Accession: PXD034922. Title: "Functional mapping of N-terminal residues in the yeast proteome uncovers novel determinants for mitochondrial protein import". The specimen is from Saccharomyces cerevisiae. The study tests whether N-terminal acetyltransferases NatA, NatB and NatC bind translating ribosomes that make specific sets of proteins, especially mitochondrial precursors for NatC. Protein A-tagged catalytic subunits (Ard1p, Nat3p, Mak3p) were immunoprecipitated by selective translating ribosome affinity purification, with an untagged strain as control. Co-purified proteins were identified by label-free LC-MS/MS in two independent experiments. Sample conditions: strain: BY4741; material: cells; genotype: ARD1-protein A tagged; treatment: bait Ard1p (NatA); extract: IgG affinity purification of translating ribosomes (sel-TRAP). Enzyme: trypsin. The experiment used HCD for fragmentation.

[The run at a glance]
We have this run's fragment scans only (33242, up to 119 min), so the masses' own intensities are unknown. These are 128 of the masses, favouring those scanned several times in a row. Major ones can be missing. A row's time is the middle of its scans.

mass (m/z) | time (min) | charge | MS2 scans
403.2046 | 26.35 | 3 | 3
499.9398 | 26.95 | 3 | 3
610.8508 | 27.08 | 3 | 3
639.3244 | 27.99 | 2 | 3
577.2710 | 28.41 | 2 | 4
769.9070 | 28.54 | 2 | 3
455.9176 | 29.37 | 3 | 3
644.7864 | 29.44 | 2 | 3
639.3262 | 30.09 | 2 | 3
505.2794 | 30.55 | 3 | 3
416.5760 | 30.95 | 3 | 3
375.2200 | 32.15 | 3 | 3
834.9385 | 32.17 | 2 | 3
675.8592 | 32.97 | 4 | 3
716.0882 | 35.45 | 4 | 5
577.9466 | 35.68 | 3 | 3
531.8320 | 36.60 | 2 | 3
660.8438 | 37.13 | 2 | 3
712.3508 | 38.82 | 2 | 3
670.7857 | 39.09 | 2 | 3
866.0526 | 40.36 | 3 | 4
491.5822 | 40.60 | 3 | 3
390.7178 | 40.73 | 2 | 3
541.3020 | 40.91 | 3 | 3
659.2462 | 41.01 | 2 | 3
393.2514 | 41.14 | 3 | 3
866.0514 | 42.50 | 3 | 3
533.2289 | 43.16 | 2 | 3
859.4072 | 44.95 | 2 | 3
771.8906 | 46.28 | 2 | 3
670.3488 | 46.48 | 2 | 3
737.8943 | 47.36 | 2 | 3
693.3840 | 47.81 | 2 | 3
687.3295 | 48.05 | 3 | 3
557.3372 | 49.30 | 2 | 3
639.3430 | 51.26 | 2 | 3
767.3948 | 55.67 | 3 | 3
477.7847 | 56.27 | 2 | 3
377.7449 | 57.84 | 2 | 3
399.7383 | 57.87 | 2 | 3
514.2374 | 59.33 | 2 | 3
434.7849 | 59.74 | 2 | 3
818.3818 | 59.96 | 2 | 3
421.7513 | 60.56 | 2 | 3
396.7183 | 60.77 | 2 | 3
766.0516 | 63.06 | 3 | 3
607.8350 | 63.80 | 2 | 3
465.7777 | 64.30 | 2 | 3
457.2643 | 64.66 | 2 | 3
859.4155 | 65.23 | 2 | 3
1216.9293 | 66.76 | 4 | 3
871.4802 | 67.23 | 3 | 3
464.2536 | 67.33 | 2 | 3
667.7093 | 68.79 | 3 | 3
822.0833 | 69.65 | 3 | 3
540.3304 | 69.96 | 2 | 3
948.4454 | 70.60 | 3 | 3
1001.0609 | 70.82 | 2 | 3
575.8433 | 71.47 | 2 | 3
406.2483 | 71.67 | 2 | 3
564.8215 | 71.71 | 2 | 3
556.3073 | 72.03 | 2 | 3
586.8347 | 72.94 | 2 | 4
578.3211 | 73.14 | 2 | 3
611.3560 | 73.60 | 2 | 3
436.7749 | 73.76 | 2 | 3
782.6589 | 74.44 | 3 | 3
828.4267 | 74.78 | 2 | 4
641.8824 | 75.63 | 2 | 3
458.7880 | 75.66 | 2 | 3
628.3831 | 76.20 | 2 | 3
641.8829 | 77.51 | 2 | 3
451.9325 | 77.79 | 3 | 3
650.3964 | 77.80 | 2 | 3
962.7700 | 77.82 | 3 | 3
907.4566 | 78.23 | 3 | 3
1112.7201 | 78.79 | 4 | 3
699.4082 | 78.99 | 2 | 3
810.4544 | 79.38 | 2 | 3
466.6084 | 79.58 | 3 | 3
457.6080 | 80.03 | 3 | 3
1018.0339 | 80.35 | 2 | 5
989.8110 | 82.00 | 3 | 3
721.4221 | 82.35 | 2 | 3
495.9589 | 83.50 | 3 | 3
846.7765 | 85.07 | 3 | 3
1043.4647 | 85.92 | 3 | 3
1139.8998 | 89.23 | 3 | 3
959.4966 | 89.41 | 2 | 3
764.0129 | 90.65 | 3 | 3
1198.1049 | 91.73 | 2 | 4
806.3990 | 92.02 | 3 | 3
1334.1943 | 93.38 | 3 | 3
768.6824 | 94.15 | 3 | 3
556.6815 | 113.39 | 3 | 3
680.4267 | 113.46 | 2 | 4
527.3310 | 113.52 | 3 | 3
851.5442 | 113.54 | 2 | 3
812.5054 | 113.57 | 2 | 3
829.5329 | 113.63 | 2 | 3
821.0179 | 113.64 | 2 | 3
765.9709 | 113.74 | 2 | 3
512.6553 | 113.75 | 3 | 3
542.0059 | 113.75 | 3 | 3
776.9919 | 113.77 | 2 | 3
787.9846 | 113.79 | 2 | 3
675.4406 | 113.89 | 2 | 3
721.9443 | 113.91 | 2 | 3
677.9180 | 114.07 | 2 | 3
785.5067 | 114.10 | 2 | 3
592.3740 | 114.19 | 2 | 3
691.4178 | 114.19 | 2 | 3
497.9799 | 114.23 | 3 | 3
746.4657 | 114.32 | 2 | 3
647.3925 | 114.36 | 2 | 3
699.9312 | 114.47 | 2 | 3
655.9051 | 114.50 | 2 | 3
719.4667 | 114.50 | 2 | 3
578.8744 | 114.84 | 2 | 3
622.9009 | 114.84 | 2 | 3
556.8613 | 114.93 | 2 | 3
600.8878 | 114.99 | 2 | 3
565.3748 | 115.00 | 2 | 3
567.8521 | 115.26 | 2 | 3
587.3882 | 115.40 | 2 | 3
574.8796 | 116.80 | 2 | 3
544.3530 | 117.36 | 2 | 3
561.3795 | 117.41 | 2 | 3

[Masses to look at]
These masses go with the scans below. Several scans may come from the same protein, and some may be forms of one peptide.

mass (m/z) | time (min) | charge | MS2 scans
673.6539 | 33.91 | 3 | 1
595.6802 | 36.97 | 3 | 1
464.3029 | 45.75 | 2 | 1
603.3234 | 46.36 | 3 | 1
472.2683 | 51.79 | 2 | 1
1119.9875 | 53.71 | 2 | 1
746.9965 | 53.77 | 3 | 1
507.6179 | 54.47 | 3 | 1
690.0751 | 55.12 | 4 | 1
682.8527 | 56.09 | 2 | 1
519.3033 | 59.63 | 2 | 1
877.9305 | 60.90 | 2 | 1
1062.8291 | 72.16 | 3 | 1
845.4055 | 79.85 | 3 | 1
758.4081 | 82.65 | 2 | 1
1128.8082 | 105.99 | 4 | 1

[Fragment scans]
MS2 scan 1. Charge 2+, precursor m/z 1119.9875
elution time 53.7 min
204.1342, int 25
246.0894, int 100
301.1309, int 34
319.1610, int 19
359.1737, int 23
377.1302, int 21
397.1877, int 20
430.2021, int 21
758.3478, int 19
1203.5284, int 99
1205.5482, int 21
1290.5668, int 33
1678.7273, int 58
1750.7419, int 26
Peak identities:
y2: 204.1342
b3: 246.0894
y3: 319.1610
internal GGML: 359.1737
b4: 377.1302
y10: 1203.5284
y11: 1290.5668
y15: 1678.7273
Candidate peptides: {"MGGMLAGTTESPGEYFYQDGK": 0.90}

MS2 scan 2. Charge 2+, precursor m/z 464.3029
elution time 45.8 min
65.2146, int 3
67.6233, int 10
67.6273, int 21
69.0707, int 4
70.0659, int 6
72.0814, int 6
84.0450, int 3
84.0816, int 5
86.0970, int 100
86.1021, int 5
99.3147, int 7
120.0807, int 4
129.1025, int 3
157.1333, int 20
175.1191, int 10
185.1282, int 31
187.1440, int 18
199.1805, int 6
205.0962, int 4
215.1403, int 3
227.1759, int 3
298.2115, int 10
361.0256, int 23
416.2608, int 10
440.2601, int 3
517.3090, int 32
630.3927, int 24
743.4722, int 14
Peak identities:
imm(L/I): 86.0970
a2: 157.1333
y1: 175.1191
b2: 185.1282
internal LT-CO: 187.1440
internal LL-CO: 199.1805
internal LT: 215.1403
internal LL: 227.1759
b3: 298.2115
y4: 416.2608
y5: 517.3090
y6: 630.3927
y7: 743.4722
Candidate peptides: {"IALLTIGAR": 0.99}

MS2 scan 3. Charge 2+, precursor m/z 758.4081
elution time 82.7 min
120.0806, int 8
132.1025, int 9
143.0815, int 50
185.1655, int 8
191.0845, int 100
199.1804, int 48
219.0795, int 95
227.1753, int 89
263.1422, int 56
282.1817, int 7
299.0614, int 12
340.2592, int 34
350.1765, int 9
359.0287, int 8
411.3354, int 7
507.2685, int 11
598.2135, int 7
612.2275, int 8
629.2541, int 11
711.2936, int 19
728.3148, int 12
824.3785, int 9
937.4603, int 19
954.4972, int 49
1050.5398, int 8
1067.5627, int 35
Peak identities:
y1: 132.1025
internal SM-CO: 191.0845
a2: 199.1804
internal SM: 219.0795
b2: 227.1753
y2: 263.1422
b3: 340.2592
y3: 350.1765
b9-NH3: 937.4603
b9: 954.4972
b10-NH3: 1050.5398
b10: 1067.5627
Candidate peptides: {"LLIVDDNGNLVSML": 0.99}

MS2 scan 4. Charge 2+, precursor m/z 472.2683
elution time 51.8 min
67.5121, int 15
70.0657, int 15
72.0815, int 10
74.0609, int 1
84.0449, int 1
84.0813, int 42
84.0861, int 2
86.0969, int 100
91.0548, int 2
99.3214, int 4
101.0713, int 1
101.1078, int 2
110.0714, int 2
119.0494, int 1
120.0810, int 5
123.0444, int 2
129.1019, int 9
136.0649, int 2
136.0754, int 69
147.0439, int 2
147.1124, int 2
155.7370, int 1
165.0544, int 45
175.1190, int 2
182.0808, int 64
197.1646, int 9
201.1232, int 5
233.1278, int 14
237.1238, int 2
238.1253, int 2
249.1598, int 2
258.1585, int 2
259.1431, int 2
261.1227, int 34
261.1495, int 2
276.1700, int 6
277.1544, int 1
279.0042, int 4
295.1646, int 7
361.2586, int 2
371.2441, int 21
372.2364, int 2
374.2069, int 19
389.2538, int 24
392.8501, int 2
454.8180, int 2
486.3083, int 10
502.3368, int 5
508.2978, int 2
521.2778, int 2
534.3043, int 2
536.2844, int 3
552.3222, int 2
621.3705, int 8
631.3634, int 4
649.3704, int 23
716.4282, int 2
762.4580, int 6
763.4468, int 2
Peak identities:
imm(P): 70.0657
imm(K-NH3): 84.0813
imm(L/I): 86.0969
a1: 101.1078
imm(F): 120.0810
imm(Y): 136.0754
y1: 182.0808
internal PY-CO: 233.1278
b2-H2O: 258.1585
b2-NH3: 259.1431
internal PY: 261.1227
b2: 276.1700
y2-H2O: 277.1544
y2: 295.1646
a3: 361.2586
b3-H2O: 371.2441
internal IPY: 374.2069
b3: 389.2538
b4: 486.3083
internal FIPY: 521.2778
a5: 621.3705
b5-H2O: 631.3634
b5: 649.3704
b6: 762.4580
Candidate peptides: {"KFIPYLY": 0.95}

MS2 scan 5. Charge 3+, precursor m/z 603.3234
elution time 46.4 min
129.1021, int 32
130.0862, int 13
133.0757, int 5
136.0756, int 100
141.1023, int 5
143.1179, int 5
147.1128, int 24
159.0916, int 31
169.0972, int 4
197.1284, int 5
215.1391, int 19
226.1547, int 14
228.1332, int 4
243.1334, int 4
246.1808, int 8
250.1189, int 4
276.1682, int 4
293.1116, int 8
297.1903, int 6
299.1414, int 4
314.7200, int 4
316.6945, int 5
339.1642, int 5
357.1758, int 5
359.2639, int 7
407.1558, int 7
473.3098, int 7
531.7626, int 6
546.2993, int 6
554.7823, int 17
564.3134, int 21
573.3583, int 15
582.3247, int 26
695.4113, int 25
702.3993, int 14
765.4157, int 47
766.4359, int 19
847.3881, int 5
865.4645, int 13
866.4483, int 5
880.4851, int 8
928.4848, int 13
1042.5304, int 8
Peak identities:
y1-H2O: 129.1021
y1-NH3: 130.0862
imm(Y): 136.0756
a2: 141.1023
y1: 147.1128
b2: 169.0972
internal TL-H2O: 197.1284
internal TL: 215.1391
internal PK: 226.1547
internal NL: 228.1332
y2: 246.1808
internal YE: 293.1116
b3: 297.1903
internal ENL-H2O: 339.1642
internal ENL: 357.1758
y3: 359.2639
internal YEN: 407.1558
y4: 473.3098
b6-H2O: 564.3134
b6: 582.3247
b7: 695.4113
y6: 765.4157
b8: 766.4359
b9: 880.4851
y7: 928.4848
y8: 1042.5304
Candidate peptides: {"APKPSTLANYYENLVK": 0.99}

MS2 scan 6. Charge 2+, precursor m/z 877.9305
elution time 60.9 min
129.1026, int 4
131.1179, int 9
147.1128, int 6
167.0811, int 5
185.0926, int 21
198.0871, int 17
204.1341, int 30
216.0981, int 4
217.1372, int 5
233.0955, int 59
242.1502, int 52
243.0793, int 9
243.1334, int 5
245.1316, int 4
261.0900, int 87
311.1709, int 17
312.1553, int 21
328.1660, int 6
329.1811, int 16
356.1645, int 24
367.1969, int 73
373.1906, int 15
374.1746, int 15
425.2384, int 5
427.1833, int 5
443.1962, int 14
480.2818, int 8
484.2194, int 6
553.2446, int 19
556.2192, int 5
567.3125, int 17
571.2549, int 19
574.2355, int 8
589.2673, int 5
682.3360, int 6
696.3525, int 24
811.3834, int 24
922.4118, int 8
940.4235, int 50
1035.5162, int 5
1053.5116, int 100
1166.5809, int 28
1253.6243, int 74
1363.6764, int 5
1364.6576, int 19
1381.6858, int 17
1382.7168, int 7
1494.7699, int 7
Peak identities:
y1-H2O: 129.1026
y1: 147.1128
internal QS-H2O: 198.0871
y2: 204.1341
internal QS: 216.0981
internal ML-CO: 217.1372
a2: 233.0955
internal LQ: 242.1502
b2-H2O: 243.0793
internal IE: 243.1334
internal ML: 245.1316
b2: 261.0900
internal LQS-H2O: 311.1709
internal LQS: 329.1811
b3-H2O: 356.1645
y3: 367.1969
internal MLQ: 373.1906
b3: 374.1746
y4: 480.2818
b4-H2O: 484.2194
y5: 567.3125
b5-H2O: 571.2549
b5: 589.2673
y12-H2O 2+: 682.3360
y6: 696.3525
y7: 811.3834
y8-H2O: 922.4118
y8: 940.4235
y9: 1053.5116
y11: 1253.6243
y12-H2O: 1363.6764
y12-NH3: 1364.6576
y12: 1381.6858
y13: 1494.7699
Candidate peptides: {"EMLQSIIEDESIYGK": 0.99}

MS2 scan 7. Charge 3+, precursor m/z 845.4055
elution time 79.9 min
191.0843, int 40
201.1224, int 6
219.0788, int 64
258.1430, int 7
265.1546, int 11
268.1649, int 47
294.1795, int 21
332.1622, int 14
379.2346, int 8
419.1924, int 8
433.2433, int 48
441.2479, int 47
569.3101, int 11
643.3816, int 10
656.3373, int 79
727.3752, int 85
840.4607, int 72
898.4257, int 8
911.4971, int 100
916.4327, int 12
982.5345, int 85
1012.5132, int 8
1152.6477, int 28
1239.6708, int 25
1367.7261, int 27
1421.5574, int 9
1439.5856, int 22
Peak identities:
a2: 191.0843
internal LS: 201.1224
b2: 219.0788
internal LSG: 258.1430
y2: 294.1795
b3: 332.1622
b4: 419.1924
y3: 441.2479
y4: 569.3101
y5: 656.3373
y6: 727.3752
y7: 840.4607
y8: 911.4971
y9: 982.5345
y11: 1152.6477
y12: 1239.6708
y14: 1367.7261
b17: 1439.5856
Candidate peptides: {"SMLSGSGGGSQSMGASGLAALASQFFK": 0.99}

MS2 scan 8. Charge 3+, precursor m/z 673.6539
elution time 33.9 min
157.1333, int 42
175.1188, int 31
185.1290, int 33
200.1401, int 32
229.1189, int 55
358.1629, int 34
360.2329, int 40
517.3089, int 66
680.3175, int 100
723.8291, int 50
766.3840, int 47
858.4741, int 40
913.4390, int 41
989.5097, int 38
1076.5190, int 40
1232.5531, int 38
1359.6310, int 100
Peak identities:
a2: 157.1333
y1: 175.1188
b2: 185.1290
y3: 360.2329
y11 2+: 680.3175
y12 2+: 723.8291
y6: 766.3840
y7: 913.4390
y8: 1076.5190
y11: 1359.6310
Candidate peptides: {"LAGTTESPGEYFYQDGKR": 0.90}

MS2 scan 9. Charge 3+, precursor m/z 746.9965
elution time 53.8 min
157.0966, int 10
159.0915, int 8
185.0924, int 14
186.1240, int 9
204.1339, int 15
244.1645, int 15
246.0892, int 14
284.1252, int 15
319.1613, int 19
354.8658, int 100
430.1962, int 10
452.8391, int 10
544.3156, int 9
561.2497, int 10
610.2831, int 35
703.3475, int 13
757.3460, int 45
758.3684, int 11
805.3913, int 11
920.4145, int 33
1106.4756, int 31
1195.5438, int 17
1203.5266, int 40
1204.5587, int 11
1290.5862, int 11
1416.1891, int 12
Same neutral mass as scan 1, at another charge and at about the same time. Recurring here: that scan's b3, y2, y3 and y10.
Peak identities:
internal SP-CO: 157.0966
internal SP: 185.0924
y2-H2O: 186.1240
y2: 204.1339
b3: 246.0892
internal PGE: 284.1252
y3: 319.1613
y4-NH3: 430.1962
b6: 561.2497
y5: 610.2831
y6: 757.3460
y7: 920.4145
y9: 1106.4756
y10: 1203.5266
Candidate peptides: {"MGGMLAGTTESPGEYFYQDGK": 0.99}

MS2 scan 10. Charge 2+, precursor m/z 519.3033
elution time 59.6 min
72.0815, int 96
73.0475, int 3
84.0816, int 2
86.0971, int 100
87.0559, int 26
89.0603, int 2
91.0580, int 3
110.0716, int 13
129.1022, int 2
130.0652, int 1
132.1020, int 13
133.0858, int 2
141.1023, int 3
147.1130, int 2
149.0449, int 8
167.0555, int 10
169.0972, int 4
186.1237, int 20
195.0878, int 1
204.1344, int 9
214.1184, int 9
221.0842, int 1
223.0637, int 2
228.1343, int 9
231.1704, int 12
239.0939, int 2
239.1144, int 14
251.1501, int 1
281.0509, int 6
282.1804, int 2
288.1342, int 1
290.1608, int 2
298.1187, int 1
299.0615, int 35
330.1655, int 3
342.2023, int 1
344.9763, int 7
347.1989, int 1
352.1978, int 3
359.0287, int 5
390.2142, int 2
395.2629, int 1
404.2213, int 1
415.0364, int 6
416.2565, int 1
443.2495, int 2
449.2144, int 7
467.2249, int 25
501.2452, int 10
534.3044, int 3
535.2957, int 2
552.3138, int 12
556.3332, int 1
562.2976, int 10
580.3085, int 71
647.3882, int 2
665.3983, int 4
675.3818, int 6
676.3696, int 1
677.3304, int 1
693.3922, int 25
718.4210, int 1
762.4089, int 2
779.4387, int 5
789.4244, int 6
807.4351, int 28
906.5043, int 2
Peak identities:
imm(V): 72.0815
imm(L/I): 86.0971
imm(N): 87.0559
imm(H): 110.0716
y1: 132.1020
internal NV-CO: 186.1237
internal NV: 214.1184
internal IN: 228.1343
y2: 231.1704
b2: 239.1144
internal TLD: 330.1655
internal LDI: 342.2023
b6 2+: 347.1989
b3: 352.1978
b7 2+: 404.2213
internal TLDI: 443.2495
b4-H2O: 449.2144
b4: 467.2249
a5: 552.3138
b5-H2O: 562.2976
b5: 580.3085
a6: 665.3983
b6-H2O: 675.3818
b6: 693.3922
a7: 779.4387
b7-H2O: 789.4244
b7: 807.4351
b8: 906.5043
Candidate peptides: {"HTLDIINVL": 0.99}

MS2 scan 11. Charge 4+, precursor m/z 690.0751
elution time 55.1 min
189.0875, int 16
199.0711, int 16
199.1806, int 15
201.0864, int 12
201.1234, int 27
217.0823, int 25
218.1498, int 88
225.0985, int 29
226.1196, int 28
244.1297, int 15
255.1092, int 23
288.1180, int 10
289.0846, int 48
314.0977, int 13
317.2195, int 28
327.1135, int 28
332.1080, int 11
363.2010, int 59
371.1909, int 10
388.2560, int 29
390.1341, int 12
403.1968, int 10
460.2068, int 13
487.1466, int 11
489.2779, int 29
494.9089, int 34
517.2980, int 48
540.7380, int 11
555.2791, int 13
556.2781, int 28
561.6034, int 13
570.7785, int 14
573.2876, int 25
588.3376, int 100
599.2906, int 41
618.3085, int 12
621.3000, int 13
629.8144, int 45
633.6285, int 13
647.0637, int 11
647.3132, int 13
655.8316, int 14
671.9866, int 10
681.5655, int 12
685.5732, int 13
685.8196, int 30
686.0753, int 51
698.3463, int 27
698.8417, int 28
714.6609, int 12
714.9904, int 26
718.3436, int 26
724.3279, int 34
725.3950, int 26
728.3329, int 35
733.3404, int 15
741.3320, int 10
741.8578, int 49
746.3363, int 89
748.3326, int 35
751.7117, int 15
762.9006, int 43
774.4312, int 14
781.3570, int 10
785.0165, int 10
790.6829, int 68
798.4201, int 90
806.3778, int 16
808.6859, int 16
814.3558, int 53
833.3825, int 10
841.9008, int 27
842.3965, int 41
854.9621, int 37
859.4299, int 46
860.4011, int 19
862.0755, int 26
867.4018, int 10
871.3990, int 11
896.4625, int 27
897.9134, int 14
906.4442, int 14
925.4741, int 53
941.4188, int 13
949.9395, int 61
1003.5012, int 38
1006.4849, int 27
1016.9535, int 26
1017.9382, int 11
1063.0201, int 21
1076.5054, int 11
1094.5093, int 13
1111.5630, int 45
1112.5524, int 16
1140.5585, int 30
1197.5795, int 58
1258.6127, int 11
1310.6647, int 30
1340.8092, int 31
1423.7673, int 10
Peak identities:
internal DT-CO: 189.0875
internal DT-H2O: 199.0711
internal EA: 201.0864
y2-NH3: 201.1234
internal DT: 217.0823
y2: 218.1498
internal SH: 225.0985
internal DK: 244.1297
internal SEA: 288.1180
b2: 289.0846
internal DTD-H2O: 314.0977
y3: 317.2195
internal DTD: 332.1080
y7 2+: 363.2010
y11 3+: 371.1909
y4: 388.2560
b3: 390.1341
internal DTDK: 460.2068
b4-H2O: 487.1466
y14 3+: 494.9089
y5: 517.2980
y11 2+: 556.2781
y16 3+: 561.6034
y6: 588.3376
y12-NH3 2+: 621.3000
y12 2+: 629.8144
y18 3+: 633.6285
precursor-H2O 4+: 685.5732
precursor-NH3 4+: 685.8196
precursor-NH3 4+ isotope: 686.0753
y13 2+: 698.3463
y13 2+ isotope: 698.8417
a6: 718.3436
y7: 725.3950
b6-H2O: 728.3329
y14-NH3 2+: 733.3404
b13-H2O 2+: 741.3320
y14 2+: 741.8578
b6: 746.3363
y21 3+: 751.7117
b21 3+: 790.6829
y15 2+: 806.3778
b22 3+: 814.3558
y16-NH3 2+: 833.3825
y16 2+: 841.9008
b7-NH3: 842.3965
b7: 859.4299
y24 3+: 862.0755
b15 2+: 867.4018
y9: 896.4625
y17-NH3 2+: 897.9134
y18-NH3 2+: 941.4188
y18 2+: 949.9395
y19 2+: 1006.4849
b18 2+: 1016.9535
y20 2+: 1063.0201
y11-NH3: 1094.5093
y11: 1111.5630
y12: 1258.6127
Candidate peptides: {"[+42.0106]-MDTDKLISEAESHFSQGNHAEAVAK": 0.99}

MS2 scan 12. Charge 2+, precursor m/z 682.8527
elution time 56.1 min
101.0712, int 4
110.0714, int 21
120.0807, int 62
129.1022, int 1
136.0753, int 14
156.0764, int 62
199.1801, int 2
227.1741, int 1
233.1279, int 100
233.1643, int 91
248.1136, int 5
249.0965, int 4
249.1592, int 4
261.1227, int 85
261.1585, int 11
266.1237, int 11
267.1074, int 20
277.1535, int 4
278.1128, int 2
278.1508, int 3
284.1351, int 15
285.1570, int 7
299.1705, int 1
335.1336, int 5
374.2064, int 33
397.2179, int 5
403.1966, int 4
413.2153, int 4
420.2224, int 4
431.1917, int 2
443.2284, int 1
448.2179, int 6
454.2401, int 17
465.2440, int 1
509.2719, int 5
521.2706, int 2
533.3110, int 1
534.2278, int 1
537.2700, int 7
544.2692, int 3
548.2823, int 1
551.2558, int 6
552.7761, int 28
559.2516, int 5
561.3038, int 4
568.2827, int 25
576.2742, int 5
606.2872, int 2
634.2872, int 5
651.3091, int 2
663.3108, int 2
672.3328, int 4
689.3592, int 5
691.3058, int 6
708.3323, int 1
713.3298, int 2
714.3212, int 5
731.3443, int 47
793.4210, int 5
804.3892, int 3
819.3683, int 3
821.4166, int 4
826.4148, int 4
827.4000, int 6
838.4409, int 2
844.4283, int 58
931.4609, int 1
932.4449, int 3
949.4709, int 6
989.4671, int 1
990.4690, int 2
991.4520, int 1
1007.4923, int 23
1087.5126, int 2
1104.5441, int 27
Peak identities:
imm(Q): 101.0712
imm(H): 110.0714
imm(F): 120.0807
imm(Y): 136.0753
y1: 156.0764
internal PY-CO: 233.1279
a2: 233.1643
internal YL-CO: 249.1592
internal PY: 261.1227
b2: 261.1585
y2-H2O: 266.1237
y2-NH3: 267.1074
internal YL: 277.1535
internal YN: 278.1128
y2: 284.1351
internal NGL: 285.1570
internal GLQ: 299.1705
internal YNG: 335.1336
internal IPY: 374.2064
y3: 397.2179
internal NGLQ: 413.2153
internal LYNG: 448.2179
y4: 454.2401
b4: 521.2706
internal PYLY: 537.2700
y5-NH3: 551.2558
y9 2+: 552.7761
y5: 568.2827
internal PYLYN: 651.3091
internal PYLYNG: 708.3323
y6-NH3: 714.3212
y6: 731.3443
y7-NH3: 827.4000
y7: 844.4283
y8-NH3: 990.4690
y8: 1007.4923
y9-NH3: 1087.5126
y9: 1104.5441
Candidate peptides: {"FIPYLYNGLQH": 0.99}

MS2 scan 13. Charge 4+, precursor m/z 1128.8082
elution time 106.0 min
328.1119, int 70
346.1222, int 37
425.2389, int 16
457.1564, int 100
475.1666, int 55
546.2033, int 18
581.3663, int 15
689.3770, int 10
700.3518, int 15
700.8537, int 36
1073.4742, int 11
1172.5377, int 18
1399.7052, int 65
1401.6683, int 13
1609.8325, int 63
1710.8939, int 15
Peak identities:
b3-H2O: 328.1119
b3: 346.1222
internal PVEV: 425.2389
b4-H2O: 457.1564
b4: 475.1666
b5: 546.2033
internal PVVLAT: 581.3663
y6: 689.3770
y12 2+: 700.3518
y12: 1399.7052
y14: 1609.8325
y15: 1710.8939
Candidate peptides: {"[+42.0106]-SDTEAPVEVQEDFEVVEEFTPVVLATPIPEEVQQAQTEIK": 0.60}

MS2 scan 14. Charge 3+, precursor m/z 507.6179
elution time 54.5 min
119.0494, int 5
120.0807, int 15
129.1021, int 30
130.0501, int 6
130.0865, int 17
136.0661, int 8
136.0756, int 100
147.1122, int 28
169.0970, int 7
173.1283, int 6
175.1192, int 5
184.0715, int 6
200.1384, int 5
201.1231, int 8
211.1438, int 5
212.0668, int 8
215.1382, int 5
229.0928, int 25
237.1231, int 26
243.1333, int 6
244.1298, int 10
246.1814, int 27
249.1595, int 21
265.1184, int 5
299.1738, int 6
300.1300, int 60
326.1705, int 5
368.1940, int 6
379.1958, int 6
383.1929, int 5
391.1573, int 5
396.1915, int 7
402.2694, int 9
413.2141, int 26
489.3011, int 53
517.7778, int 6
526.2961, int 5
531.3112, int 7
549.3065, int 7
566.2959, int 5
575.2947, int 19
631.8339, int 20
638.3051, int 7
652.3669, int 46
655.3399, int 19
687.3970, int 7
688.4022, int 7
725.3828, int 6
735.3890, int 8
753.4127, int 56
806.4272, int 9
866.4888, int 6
Peak identities:
y1-H2O: 129.1021
y1-NH3: 130.0865
imm(Y): 136.0756
y1: 147.1122
y3 2+: 173.1283
b2-NH3: 212.0668
internal IT: 215.1382
b2: 229.0928
internal TY-CO: 237.1231
internal LE: 243.1333
internal SGV: 244.1298
y2: 246.1814
internal TY: 265.1184
b3: 300.1300
b4-NH3: 396.1915
y4: 402.2694
b4: 413.2141
y5: 489.3011
b5: 526.2961
b6-NH3: 638.3051
y6: 652.3669
b6: 655.3399
y7: 753.4127
y8: 866.4888
Candidate peptides: {"NNALLEITYSGVVK": 0.99}

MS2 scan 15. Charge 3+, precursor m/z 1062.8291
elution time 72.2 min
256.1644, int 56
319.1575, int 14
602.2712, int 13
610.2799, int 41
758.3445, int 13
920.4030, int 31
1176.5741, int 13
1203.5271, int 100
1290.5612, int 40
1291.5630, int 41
Peak identities:
b3: 256.1644
y3: 319.1575
y10 2+: 602.2712
y5: 610.2799
y7: 920.4030
b13: 1176.5741
y10: 1203.5271
y11: 1290.5612
y11 isotope: 1291.5630
Candidate peptides: {"ALALGSSTVMMGGM[+15.9949]LAGTTESPGEYFYQDGK picked at isotope +1": 0.30, "ALALGSSTVM[+15.9949]MGGMLAGTTESPGEYFYQDGK picked at isotope +1": 0.15, "ALALGSSTVMM[+15.9949]GGMLAGTTESPGEYFYQDGK picked at isotope +1": 0.15}

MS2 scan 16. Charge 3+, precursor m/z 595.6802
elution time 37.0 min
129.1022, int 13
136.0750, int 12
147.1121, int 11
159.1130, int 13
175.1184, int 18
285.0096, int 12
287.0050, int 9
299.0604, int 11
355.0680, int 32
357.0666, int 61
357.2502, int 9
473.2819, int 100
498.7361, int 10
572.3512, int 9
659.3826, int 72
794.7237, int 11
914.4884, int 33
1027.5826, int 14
Peak identities:
y1: 175.1184
y5: 473.2819
y6: 572.3512
y7: 659.3826
b9: 914.4884
b10: 1027.5826
Candidate peptides: {"KLIQGSTEGLVSVGAVAR": 0.90}

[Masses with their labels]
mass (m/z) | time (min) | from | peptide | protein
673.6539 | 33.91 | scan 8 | LAGTTESPGEYFYQDGKR | IMD3 (or a close relative)
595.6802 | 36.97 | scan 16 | KLIQGSTEGLVSVGAVAR | RPG1
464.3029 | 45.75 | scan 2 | IALLTIGAR | RPS5
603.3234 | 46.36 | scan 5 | APKPSTLANYYENLVK | RPG1
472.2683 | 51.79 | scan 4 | KFIPYLY | IMD3 (or a close relative)
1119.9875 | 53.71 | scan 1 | MGGMLAGTTESPGEYFYQDGK | IMD3 (or a close relative)
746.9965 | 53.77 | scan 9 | MGGMLAGTTESPGEYFYQDGK | IMD3 (or a close relative)
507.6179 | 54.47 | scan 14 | NNALLEITYSGVVK | RPG1
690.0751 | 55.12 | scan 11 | [+42.0106]-MDTDKLISEAESHFSQGNHAEAVAK | RNQ1
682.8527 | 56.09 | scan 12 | FIPYLYNGLQH | IMD3 (or a close relative)
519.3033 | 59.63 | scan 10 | HTLDIINVL | RPS5
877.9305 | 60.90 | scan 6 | EMLQSIIEDESIYGK | RPG1
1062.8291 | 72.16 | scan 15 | ALALGSSTVMMGGM[+15.9949]LAGTTESPGEYFYQDGK picked at isotope +1 (only a guess) | IMD3 (or a close relative), if the peptide is right
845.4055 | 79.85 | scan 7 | SMLSGSGGGSQSMGASGLAALASQFFK | RNQ1
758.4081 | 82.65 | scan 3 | LLIVDDNGNLVSML | IMD3 (or a close relative)
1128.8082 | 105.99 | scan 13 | [+42.0106]-SDTEAPVEVQEDFEVVEEFTPVVLATPIPEEVQQAQTEIK (uncertain) | RPS5, if the peptide is right

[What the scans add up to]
- Scans 1, 3, 4, 8, 9 and 12: 5 peptides of Inosine-5'-monophosphate dehydrogenase 3 (IMD3, P50095). These scans cover residues 212-225, 390-411 and 463-474 of its 523 residues. Each could also come from a close relative. Scan 15 may belong here too.
- Scans 2 and 10: 2 peptides of Small ribosomal subunit protein uS7 (RPS5, P26783). These scans cover residues 116-124 and 172-180 of its 225 residues. Scan 13 may belong here too.
- Scans 5, 6, 14 and 16: 4 peptides of Eukaryotic translation initiation factor 3 subunit A (RPG1, P38249). These scans cover residues 77-94, 171-184, 273-288 and 365-379 of its 964 residues.
- Scans 7 and 11: 2 peptides of [PIN+] prion protein RNQ1 (RNQ1, P25367). These scans cover residues 1-25 and 121-147 of its 405 residues.